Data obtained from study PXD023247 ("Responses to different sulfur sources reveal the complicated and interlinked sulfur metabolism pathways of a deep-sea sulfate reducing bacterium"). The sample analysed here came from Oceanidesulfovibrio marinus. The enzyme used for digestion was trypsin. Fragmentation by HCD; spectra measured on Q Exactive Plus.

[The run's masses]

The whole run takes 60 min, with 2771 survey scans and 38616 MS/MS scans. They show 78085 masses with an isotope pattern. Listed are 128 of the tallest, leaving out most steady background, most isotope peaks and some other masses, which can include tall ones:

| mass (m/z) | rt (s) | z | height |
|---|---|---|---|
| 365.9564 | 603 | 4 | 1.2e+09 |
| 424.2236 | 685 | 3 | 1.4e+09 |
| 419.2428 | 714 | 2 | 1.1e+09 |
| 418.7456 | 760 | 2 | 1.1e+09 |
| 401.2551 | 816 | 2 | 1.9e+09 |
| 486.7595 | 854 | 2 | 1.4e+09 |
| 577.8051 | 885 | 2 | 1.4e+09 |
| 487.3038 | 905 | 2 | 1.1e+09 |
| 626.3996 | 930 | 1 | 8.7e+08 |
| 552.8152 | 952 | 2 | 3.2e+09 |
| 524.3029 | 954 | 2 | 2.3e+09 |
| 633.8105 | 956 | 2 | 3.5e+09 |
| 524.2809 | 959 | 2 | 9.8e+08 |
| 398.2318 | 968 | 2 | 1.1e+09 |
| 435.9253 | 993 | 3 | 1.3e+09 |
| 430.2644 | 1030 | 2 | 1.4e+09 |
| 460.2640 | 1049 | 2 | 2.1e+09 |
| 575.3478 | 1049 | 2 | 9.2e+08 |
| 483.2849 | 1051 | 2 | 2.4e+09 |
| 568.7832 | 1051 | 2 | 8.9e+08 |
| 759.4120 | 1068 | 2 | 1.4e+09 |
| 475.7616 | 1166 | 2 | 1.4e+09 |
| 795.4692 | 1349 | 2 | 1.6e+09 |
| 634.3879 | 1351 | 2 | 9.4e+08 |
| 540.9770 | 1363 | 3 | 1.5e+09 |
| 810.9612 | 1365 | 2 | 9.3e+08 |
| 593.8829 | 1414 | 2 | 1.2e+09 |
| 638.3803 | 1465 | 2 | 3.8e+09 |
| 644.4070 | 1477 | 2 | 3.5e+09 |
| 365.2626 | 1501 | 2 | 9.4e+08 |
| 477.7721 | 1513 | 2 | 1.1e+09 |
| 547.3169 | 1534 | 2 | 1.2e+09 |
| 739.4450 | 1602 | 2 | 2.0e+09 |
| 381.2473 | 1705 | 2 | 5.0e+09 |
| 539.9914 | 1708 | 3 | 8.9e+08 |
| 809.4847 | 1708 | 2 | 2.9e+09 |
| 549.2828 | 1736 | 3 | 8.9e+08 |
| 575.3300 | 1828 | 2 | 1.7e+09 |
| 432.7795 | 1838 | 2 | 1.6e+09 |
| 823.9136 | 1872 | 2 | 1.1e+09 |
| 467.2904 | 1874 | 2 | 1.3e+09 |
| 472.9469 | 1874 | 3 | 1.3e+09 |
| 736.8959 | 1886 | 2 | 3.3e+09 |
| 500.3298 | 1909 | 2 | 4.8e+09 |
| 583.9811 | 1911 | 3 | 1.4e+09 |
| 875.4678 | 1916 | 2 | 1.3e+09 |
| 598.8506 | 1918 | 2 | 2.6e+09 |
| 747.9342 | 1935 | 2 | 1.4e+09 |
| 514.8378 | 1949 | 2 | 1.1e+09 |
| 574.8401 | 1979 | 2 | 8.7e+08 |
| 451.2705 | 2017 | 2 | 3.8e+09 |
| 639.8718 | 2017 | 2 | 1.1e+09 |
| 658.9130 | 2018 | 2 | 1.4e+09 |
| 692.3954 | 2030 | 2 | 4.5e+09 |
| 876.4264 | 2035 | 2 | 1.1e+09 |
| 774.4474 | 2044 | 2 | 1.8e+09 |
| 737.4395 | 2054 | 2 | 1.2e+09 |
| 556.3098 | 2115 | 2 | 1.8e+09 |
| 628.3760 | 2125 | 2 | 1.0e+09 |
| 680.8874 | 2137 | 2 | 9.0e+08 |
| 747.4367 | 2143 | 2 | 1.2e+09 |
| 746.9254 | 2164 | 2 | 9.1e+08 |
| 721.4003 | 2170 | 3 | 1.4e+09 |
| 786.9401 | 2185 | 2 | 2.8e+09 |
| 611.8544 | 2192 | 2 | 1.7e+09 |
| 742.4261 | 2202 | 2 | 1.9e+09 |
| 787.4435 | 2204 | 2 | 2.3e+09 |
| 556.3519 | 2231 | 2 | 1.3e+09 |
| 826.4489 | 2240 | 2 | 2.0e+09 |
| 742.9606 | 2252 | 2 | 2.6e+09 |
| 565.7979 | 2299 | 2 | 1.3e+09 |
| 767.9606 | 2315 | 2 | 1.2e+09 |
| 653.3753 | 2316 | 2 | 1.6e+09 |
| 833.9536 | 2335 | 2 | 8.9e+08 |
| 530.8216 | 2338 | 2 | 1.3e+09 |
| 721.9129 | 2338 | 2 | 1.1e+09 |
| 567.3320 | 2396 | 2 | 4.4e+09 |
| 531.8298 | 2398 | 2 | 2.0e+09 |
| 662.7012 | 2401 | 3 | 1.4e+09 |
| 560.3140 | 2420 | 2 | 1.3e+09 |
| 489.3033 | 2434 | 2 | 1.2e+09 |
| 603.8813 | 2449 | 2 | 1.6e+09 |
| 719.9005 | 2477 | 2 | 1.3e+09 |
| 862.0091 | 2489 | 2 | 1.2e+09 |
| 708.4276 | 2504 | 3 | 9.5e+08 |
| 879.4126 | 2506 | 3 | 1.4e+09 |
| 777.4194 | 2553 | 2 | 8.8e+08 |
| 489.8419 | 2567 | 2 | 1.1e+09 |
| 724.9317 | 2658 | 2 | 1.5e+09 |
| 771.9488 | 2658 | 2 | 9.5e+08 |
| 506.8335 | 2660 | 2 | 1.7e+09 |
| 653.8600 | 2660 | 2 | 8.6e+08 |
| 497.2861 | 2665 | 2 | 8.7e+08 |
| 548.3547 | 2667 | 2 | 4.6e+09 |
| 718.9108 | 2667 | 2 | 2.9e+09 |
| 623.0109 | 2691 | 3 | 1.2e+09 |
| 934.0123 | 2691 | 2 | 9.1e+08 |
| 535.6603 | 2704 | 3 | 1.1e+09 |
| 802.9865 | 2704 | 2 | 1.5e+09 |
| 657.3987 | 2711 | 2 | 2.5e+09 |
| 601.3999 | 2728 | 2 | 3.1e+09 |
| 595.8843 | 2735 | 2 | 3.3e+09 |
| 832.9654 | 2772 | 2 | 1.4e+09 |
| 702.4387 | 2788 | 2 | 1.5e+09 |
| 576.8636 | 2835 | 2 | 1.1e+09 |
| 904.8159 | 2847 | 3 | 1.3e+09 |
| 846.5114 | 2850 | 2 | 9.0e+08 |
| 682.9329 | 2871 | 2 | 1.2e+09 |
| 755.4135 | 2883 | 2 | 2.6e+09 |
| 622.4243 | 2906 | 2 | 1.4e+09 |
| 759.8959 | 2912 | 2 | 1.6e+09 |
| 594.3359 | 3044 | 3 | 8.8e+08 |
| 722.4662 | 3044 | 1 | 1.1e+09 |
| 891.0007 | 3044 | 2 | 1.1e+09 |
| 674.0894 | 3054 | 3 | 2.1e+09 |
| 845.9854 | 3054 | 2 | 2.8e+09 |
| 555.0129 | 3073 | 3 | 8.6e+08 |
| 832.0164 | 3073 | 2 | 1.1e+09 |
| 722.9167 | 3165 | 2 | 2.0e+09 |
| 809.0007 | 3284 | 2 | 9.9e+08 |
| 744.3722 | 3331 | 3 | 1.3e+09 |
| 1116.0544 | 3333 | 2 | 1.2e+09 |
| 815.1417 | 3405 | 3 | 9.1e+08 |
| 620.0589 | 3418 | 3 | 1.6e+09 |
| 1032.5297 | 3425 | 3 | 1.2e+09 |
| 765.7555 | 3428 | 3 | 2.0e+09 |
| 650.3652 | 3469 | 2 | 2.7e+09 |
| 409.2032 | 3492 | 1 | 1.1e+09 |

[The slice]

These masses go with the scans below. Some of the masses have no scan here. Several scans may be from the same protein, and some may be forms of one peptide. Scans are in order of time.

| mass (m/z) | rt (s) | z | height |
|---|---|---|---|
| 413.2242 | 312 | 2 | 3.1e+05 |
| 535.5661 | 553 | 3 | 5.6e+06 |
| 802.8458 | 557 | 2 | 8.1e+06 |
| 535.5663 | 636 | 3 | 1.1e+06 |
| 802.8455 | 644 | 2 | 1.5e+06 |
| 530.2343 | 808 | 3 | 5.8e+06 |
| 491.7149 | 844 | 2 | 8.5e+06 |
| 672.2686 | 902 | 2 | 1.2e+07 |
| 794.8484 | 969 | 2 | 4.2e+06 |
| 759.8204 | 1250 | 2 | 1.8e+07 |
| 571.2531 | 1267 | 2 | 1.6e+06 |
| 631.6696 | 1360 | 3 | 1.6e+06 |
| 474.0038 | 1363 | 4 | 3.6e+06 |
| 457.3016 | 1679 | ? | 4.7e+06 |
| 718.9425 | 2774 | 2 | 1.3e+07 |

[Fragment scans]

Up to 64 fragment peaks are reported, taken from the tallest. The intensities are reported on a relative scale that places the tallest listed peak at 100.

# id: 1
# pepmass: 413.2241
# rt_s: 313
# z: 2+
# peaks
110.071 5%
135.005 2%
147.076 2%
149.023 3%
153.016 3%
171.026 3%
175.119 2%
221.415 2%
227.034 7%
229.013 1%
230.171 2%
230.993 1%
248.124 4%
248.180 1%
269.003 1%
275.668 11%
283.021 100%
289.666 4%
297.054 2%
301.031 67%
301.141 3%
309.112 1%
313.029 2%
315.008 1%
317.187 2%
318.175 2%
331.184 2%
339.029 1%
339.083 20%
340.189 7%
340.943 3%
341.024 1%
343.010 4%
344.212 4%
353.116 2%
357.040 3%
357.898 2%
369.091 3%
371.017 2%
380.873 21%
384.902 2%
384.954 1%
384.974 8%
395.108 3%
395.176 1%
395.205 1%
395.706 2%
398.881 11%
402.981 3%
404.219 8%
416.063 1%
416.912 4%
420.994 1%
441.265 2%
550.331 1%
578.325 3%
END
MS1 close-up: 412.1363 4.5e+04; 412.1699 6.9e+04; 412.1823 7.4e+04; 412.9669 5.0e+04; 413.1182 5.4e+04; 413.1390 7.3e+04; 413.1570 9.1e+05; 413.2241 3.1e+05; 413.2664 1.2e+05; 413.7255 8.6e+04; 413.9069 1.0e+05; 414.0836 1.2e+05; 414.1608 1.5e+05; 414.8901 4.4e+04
Candidates: none found

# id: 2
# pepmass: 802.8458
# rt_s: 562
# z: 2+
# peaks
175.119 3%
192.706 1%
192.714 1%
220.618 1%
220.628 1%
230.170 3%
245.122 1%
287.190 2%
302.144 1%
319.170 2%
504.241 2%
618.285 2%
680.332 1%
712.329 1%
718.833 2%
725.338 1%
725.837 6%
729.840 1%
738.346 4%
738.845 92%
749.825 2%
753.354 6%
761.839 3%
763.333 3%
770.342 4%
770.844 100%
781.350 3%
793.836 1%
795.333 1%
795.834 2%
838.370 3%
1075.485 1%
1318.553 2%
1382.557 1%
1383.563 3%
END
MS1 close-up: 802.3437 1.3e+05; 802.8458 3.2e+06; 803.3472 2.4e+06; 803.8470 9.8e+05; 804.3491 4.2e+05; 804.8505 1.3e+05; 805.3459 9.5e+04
Candidates:
1. (tmt)-GGC(cam)GGYGPGM(ox)M(ox)GSR: probable
Peak assignments:
175.119  y1
230.170  whole tag
245.122  y2-NH3
287.190  b1
302.144  y3-NH3
319.170  y3
504.241  b3
618.285  b5
753.354  a6
763.333  b6-H2O
770.844  precursor-CH4SO++
781.350  b6
793.836  precursor-H2O++
838.370  b7
1075.485  b10-CH4SO

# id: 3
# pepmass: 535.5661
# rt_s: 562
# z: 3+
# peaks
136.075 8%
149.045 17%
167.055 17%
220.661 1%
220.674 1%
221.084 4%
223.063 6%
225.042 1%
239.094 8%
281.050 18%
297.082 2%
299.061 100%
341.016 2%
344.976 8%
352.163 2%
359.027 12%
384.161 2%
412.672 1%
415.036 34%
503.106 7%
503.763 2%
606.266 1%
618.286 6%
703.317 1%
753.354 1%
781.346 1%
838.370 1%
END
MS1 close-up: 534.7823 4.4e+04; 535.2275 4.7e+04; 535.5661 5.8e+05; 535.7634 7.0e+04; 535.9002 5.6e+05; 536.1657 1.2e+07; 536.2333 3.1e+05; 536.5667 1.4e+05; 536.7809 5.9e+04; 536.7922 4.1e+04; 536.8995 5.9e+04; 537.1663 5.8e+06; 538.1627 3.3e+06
Same neutral mass as scan 2, in a different charge state and at about the same time. The peaks in common include scan 2's b5, b6 and b7.
Candidates:
1. (tmt)-GGC(cam)GGYGPGM(ox)M(ox)GSR: uncertain
Peak assignments:
136.075  immonium Y
352.163  y7-CH4SO++
384.161  y7++
412.672  y8++
606.266  y6-CH4SO
618.286  b5
703.317  y7-CH4SO
753.354  a6
781.346  b6
838.370  b7

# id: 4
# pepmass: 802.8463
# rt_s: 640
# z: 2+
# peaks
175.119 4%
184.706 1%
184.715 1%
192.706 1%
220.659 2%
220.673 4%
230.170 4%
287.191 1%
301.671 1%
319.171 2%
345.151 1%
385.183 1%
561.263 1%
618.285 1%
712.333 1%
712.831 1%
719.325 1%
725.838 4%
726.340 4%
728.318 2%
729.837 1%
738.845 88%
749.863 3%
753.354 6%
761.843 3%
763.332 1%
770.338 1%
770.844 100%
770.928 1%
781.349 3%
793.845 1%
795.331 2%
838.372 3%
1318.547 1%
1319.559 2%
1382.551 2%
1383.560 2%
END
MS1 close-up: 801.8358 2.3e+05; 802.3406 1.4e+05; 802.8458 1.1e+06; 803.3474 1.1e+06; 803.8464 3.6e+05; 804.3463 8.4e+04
Same precursor as scan 2. The peaks in common include that scan's b1, b5, b6, b7, y1 and y3.
Candidates:
1. (tmt)-GGC(cam)GGYGPGM(ox)M(ox)GSR: probable
Peak assignments:
175.119  y1
230.170  whole tag
287.191  b1
319.171  y3
561.263  b4
618.285  b5
753.354  a6
763.332  b6-H2O
770.844  precursor-CH4SO++
781.349  b6
793.845  precursor-H2O++
838.372  b7

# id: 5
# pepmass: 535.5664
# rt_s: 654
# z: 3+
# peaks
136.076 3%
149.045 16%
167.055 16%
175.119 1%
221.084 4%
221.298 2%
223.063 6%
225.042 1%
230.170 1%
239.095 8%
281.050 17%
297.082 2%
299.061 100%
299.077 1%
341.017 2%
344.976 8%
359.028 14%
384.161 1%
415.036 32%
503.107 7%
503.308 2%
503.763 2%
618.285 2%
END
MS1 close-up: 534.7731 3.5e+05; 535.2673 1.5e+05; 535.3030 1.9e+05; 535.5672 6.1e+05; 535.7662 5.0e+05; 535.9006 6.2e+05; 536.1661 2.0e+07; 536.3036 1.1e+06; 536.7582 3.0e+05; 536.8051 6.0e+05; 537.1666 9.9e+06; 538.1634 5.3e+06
Candidates:
1. (tmt)-GGC(cam)GGYGPGM(ox)M(ox)GSR: uncertain
Peak assignments:
136.076  immonium Y
175.119  y1
230.170  whole tag
384.161  y7++
618.285  b5

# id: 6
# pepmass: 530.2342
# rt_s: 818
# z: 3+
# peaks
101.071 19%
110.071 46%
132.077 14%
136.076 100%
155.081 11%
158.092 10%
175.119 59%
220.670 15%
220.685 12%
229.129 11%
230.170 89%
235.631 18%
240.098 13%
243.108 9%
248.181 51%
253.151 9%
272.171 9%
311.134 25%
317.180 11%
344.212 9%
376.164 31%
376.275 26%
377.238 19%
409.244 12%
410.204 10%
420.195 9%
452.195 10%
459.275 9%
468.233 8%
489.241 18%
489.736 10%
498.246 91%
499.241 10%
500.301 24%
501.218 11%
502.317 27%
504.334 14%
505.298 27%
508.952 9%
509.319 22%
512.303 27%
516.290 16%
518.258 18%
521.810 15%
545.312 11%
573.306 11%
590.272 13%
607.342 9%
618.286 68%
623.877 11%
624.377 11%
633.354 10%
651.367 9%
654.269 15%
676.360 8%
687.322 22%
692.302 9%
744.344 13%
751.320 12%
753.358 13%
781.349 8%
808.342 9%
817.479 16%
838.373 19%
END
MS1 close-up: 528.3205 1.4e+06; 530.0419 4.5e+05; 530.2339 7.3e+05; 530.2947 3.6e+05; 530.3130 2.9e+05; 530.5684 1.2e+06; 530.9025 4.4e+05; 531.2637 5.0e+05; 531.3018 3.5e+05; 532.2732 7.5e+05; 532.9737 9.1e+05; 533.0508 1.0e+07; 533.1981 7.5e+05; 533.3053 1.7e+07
Relative to scan 2, this peptide measures about 16.00 Da lighter. Shared peaks include scan 2's b5, b6, b7 and y1.
Candidates:
1. (tmt)-GGC(cam)GGYGPGMM(ox)GSR: uncertain
2. (tmt)-GGC(cam)GGYGPGM(ox)MGSR: outside chance
Peak assignments (top candidate):
136.076  immonium Y
158.092  y1-NH3
175.119  y1
230.170  whole tag
344.212  b2
376.164  y7++
590.272  y6-CH4SO
618.286  b5
654.269  y6
687.322  y7-CH4SO
744.344  y8-CH4SO
751.320  y7
753.358  a6
781.349  b6
808.342  y8
838.373  b7

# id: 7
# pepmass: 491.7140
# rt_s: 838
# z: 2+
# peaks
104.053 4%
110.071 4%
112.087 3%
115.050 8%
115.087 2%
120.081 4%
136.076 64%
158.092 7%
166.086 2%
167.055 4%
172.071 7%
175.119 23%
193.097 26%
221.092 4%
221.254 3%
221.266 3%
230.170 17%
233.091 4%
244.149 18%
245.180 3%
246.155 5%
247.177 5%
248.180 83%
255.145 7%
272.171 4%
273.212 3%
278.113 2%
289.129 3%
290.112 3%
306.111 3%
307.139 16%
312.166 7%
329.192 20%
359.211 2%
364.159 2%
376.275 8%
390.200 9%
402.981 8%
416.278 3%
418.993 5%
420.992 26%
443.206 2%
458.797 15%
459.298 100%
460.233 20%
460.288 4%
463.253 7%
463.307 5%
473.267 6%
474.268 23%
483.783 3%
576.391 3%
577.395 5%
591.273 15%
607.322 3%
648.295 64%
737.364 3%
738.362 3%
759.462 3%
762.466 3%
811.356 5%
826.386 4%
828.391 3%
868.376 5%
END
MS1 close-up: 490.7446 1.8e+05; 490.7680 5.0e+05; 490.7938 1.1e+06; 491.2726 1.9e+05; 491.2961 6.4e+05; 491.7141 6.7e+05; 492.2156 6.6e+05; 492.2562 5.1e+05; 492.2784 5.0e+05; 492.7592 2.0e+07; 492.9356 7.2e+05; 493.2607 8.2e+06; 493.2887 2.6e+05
Candidates:
1. GGGYGMMGPR: secure
Peak assignments:
104.053  immonium M
112.087  immonium R-NH3
115.050  b2
136.076  immonium Y
158.092  y1-NH3
172.071  b3
175.119  y1
255.145  y2-NH3
272.171  y2
278.113  internal GGY
312.166  y3-NH3
329.192  y3
443.206  y4-NH3
460.233  y4
591.273  y5
648.295  y6
811.356  y7
868.376  y8

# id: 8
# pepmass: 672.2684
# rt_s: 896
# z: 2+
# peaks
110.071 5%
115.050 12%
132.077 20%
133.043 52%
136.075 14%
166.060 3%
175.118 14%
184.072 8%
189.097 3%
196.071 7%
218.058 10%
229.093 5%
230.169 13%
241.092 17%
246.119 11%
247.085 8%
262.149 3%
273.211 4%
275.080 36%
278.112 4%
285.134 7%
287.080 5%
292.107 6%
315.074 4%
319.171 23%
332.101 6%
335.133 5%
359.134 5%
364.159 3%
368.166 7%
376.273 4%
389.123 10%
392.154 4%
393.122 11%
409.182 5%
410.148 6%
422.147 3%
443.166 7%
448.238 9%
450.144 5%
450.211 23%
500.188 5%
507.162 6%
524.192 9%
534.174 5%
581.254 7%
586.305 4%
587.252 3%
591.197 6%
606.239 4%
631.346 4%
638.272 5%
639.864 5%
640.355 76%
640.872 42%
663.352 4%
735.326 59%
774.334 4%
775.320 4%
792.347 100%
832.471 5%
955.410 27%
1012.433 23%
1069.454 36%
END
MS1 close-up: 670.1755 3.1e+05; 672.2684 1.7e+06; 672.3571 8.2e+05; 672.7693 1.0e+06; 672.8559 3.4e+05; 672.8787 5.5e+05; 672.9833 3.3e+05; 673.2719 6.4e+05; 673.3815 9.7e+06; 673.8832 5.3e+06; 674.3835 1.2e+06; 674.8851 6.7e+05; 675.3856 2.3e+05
Candidates:
1. GGC(cam)GGYGPGMMGSR: secure
Peak assignments:
115.050  b2
133.043  immonium C(cam)
136.075  immonium Y
175.118  y1
218.058  internal GC(cam)
247.085  a3
262.149  y2
275.080  b3
278.112  internal GGY
319.171  y3
332.101  b4
335.133  internal GGYG
368.166  y7++
389.123  b5
450.211  y4
534.174  b6-H2O
581.254  y5
591.197  b7-H2O
606.239  y12-H2O++
638.272  y6
735.326  y7
774.334  y8-H2O
775.320  y8-NH3
792.347  y8
955.410  y9
1012.433  y10
1069.454  y11

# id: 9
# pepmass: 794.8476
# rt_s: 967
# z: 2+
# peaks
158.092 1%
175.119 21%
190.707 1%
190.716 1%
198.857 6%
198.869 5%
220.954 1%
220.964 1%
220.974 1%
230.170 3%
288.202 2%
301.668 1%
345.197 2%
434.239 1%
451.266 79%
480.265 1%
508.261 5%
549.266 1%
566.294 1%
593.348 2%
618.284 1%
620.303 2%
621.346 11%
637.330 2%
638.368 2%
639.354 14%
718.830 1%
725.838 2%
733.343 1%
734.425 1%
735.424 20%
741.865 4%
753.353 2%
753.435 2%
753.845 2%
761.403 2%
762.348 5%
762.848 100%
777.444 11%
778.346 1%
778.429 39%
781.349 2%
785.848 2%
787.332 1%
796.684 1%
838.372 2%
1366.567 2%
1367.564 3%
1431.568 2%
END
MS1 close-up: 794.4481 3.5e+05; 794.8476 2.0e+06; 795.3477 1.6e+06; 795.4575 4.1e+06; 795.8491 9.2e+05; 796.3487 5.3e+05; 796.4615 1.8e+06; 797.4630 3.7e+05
Candidates:
1. (tmt)-GGC(cam)GGYGPGMM(ox)GSR: uncertain
2. (tmt)-GGC(cam)GGYGPGM(ox)MGSR: uncertain
Peak assignments (top candidate):
158.092  y1-NH3
175.119  y1
230.170  whole tag
618.284  b5
753.353  a6
762.848  precursor-CH4SO++
781.349  b6
785.848  precursor-H2O++
838.372  b7

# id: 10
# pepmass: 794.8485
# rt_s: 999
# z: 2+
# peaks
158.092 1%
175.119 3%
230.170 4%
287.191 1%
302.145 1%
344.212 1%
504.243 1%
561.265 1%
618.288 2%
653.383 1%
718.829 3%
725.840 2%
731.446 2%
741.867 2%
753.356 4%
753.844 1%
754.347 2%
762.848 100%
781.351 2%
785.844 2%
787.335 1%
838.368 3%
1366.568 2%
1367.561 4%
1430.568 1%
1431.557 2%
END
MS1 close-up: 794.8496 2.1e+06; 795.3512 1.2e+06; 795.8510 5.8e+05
Candidates:
1. (tmt)-GGC(cam)GGYGPGMM(ox)GSR: uncertain
2. (tmt)-GGC(cam)GGYGPGM(ox)MGSR: uncertain
Peak assignments (top candidate):
158.092  y1-NH3
175.119  y1
230.170  whole tag
287.191  b1
302.145  y3-NH3
344.212  b2
504.243  b3
561.265  b4
618.288  b5
753.356  a6
762.848  precursor-CH4SO++
781.351  b6
785.844  precursor-H2O++
838.368  b7

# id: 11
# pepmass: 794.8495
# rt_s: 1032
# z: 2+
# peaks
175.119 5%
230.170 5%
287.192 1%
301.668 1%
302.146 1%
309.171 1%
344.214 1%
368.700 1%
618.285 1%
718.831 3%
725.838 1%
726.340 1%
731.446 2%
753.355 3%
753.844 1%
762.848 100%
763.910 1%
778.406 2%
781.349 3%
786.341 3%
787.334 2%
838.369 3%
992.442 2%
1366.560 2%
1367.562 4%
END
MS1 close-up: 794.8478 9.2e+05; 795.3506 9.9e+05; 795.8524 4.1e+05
Candidates:
1. (tmt)-GGC(cam)GGYGPGMM(ox)GSR: uncertain
2. (tmt)-GGC(cam)GGYGPGM(ox)MGSR: uncertain
Peak assignments (top candidate):
175.119  y1
230.170  whole tag
287.192  b1
302.146  y3-NH3
344.214  b2
618.285  b5
753.355  a6
762.848  precursor-CH4SO++
781.349  b6
786.341  precursor-NH3++
838.369  b7
992.442  b9

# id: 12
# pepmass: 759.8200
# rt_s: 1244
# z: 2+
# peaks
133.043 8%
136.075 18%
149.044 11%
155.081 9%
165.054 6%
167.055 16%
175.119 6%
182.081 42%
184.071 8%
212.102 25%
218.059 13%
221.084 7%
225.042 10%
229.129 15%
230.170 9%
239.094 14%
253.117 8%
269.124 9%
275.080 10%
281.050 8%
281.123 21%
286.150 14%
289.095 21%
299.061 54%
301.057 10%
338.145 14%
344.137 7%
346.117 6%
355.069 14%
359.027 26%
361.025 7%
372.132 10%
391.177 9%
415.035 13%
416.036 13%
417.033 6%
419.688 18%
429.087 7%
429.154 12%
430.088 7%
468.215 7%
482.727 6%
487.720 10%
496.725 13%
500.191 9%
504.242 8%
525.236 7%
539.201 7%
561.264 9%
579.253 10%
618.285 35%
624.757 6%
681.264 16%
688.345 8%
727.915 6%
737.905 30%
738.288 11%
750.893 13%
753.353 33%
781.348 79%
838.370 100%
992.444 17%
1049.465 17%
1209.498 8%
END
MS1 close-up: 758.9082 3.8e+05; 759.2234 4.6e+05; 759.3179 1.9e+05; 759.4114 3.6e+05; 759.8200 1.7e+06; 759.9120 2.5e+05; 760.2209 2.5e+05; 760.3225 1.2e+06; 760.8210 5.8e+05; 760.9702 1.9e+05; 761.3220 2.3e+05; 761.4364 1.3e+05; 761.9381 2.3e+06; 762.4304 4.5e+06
Candidates:
1. (tmt)-GGC(cam)GGYGPGGC(cam)GAY: secure
Peak assignments:
133.043  immonium C(cam)
136.075  immonium Y
182.081  y1
212.102  internal GPG
230.170  whole tag
253.117  y2
269.124  internal GPGG
275.080  internal GC(cam)G
289.095  internal C(cam)GA
346.117  internal GC(cam)GA
372.132  internal PGGC(cam)
429.154  internal PGGC(cam)G
500.191  internal PGGC(cam)GA
504.242  b3
561.264  b4
618.285  b5
681.264  y7
738.288  y8
753.353  a6
781.348  b6
838.370  b7
992.444  b9
1049.465  b10
1209.498  b11

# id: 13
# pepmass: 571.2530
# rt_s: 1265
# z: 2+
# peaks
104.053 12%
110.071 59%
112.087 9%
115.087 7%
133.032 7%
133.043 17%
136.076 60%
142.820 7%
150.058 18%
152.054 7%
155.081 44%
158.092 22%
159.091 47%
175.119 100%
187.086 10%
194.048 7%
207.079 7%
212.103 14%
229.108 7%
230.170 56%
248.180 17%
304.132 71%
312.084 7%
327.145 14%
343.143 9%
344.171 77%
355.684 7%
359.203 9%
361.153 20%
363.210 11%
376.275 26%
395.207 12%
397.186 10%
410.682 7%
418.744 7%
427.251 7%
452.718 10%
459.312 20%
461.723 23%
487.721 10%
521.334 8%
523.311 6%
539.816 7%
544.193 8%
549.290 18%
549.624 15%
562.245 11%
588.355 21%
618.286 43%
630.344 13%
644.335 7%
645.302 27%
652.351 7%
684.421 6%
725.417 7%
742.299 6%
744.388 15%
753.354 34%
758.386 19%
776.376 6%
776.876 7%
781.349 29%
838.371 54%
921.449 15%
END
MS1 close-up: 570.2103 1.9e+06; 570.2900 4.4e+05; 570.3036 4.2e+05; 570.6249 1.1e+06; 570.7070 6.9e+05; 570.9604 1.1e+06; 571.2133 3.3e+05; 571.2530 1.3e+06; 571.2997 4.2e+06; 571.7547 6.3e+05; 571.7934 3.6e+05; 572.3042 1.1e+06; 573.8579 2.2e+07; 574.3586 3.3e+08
Against scan 2, this peptide measures about 463.19 Da lighter. The peaks in common include that scan's b5, b6 and b7.
Candidates:
1. (tmt)-GGC(cam)GGYGPGM: secure
Peak assignments:
104.053  immonium M
133.043  immonium C(cam)
136.076  immonium Y
150.058  y1
207.079  y2
212.103  internal GPG
230.170  whole tag
304.132  y3
343.143  y4-H2O
361.153  y4
562.245  precursor-H2O++
618.286  b5
753.354  a6
781.349  b6
838.371  b7

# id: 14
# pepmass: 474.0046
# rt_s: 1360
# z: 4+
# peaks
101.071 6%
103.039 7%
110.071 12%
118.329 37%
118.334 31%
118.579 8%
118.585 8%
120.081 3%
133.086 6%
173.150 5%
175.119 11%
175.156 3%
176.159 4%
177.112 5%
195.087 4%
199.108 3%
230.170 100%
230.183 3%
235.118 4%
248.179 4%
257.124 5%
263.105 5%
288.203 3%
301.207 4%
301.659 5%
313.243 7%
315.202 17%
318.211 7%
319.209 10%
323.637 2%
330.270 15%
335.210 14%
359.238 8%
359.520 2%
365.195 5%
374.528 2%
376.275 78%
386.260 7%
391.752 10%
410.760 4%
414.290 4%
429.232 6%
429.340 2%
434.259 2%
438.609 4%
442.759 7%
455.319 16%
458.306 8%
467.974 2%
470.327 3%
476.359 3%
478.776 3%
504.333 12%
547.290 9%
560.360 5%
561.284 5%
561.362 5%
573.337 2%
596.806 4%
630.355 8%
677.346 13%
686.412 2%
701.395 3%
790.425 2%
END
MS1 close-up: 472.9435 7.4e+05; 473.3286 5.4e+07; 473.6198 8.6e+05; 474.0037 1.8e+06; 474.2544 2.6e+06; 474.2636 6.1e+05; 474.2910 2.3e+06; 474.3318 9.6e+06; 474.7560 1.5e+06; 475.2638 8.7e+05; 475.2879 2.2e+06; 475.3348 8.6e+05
Candidates:
1. (tmt)-AFNDIHGHAAGDVALR: probable
Peak assignments:
110.071  immonium H
120.081  immonium F
175.119  y1
230.170  whole tag
288.203  y2
301.207  b1
359.238  y3
374.528  b8+++
458.306  y4
561.284  b8++
573.337  y5
596.806  b9++
630.355  y6
677.346  b4
701.395  y7
790.425  b5

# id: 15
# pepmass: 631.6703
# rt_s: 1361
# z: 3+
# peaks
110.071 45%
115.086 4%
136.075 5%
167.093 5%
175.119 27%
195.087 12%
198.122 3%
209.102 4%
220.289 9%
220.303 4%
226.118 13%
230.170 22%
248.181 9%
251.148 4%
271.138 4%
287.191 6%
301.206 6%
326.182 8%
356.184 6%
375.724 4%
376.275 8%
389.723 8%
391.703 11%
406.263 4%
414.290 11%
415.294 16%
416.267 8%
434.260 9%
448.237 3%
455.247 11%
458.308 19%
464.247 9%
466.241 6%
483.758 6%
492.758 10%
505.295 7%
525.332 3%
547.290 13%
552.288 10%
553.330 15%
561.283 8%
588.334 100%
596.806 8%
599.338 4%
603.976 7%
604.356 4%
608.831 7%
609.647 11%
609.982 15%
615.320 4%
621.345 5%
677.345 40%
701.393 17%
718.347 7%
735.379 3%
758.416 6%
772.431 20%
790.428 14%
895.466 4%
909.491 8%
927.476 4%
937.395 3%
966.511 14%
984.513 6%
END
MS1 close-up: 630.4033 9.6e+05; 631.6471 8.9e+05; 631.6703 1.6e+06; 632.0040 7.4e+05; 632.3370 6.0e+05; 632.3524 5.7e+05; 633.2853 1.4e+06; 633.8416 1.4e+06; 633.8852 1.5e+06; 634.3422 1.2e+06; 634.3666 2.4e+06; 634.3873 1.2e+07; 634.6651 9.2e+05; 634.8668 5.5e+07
The same neutral mass as scan 14, in a different charge state and at about the same time. The peaks in common include that scan's b1, b4, b5, b8++, b9++, y1, y4 and y7.
Candidates:
1. (tmt)-AFNDIHGHAAGDVALR: secure
Peak assignments:
110.071  immonium H
167.093  internal HG-CO
175.119  y1
195.087  internal HG
209.102  internal HA
230.170  whole tag
251.148  internal IH
301.206  b1
455.247  y9++
458.308  y4
464.247  b6++
483.758  y10++
492.758  b7++
552.288  y11++
561.283  b8++
596.806  b9++
608.831  y12++
677.345  b4
701.393  y7
718.347  b12++
772.431  y8
790.428  b5
909.491  y9
966.511  y10
984.513  b7

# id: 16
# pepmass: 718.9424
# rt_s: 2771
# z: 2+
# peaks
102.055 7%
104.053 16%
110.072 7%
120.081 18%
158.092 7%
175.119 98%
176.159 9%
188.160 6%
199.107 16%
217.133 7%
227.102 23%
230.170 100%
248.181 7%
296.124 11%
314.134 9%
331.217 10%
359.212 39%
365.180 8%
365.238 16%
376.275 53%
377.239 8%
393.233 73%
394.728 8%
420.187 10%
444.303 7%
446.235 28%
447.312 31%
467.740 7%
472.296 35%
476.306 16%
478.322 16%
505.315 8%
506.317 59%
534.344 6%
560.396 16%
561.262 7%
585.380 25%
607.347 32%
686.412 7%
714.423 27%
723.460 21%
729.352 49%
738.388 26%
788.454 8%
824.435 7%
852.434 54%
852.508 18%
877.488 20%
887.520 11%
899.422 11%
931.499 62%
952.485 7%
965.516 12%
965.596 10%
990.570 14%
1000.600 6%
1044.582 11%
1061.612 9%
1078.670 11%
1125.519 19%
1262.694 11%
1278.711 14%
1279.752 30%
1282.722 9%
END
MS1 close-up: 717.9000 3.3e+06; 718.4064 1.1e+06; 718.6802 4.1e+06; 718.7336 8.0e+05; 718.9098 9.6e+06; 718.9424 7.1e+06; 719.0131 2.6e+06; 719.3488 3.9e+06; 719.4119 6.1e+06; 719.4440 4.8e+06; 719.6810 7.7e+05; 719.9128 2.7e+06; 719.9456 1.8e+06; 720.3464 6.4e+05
Candidates:
1. (tmt)-ELIEYIAK(tmt): secure
Peak assignments:
102.055  immonium E
230.170  whole tag
331.217  a1
359.212  b1
376.275  y1
444.303  a2
447.312  y2
472.296  b2
560.396  y3
585.380  b3
714.423  b4
723.460  y4
852.508  y5
877.488  b5
990.570  b6
1061.612  b7
1078.670  y7
Probable second peptide in the scan: (tmt)-FVMMNLPESM(ox)PADAAER/3 at m/z 718.68, with y1 175.119, y4 446.235, b2 476.306, y5 561.262, b3 607.347, y7 729.352, b4 738.388, b5 852.434, b6 965.516

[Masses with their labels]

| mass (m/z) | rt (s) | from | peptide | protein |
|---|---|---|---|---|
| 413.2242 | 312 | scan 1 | unassigned | - |
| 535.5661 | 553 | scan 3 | (tmt)-GGC(cam)GGYGPGM(ox)M(ox)GSR (uncertain) | Periplasmic heavy metal sensor (A0ABX6NHL0), if the peptide is right |
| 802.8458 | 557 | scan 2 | (tmt)-GGC(cam)GGYGPGM(ox)M(ox)GSR | Periplasmic heavy metal sensor (A0ABX6NHL0) |
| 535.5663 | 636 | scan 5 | (tmt)-GGC(cam)GGYGPGM(ox)M(ox)GSR (uncertain) | Periplasmic heavy metal sensor (A0ABX6NHL0), if the peptide is right |
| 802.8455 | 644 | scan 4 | (tmt)-GGC(cam)GGYGPGM(ox)M(ox)GSR | Periplasmic heavy metal sensor (A0ABX6NHL0) |
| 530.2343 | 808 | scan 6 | (tmt)-GGC(cam)GGYGPGMM(ox)GSR (site uncertain) | Periplasmic heavy metal sensor (A0ABX6NHL0) |
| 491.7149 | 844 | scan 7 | GGGYGMMGPR | Periplasmic heavy metal sensor (A0ABX6NHL0) |
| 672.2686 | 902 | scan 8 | GGC(cam)GGYGPGMMGSR | Periplasmic heavy metal sensor (A0ABX6NHL0) |
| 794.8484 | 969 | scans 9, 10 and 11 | (tmt)-GGC(cam)GGYGPGMM(ox)GSR (site uncertain) | Periplasmic heavy metal sensor (A0ABX6NHL0) |
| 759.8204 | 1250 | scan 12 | (tmt)-GGC(cam)GGYGPGGC(cam)GAY | Periplasmic heavy metal sensor (A0ABX6NHL0) |
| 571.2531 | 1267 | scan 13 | (tmt)-GGC(cam)GGYGPGM | Periplasmic heavy metal sensor (A0ABX6NHL0) |
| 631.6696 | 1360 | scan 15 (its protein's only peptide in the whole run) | (tmt)-AFNDIHGHAAGDVALR | diguanylate cyclase (A0ABX6NFU5) (rests on one peptide) |
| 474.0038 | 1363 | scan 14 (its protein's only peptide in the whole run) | (tmt)-AFNDIHGHAAGDVALR | diguanylate cyclase (A0ABX6NFU5) (rests on one peptide) |
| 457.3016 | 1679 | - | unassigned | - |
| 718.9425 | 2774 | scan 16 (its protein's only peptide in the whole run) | (tmt)-ELIEYIAK(tmt) | khpA (rests on one peptide) |

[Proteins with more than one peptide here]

- Scans 2, 4, 6, 7, 8, 9, 10, 11, 12 and 13: 4 peptides of Periplasmic heavy metal sensor (E8L03_14765, A0ABX6NHL0). These scans cover residues 146-159 and 172-195 of its 195 residues. Scans 3 and 5 may belong here too.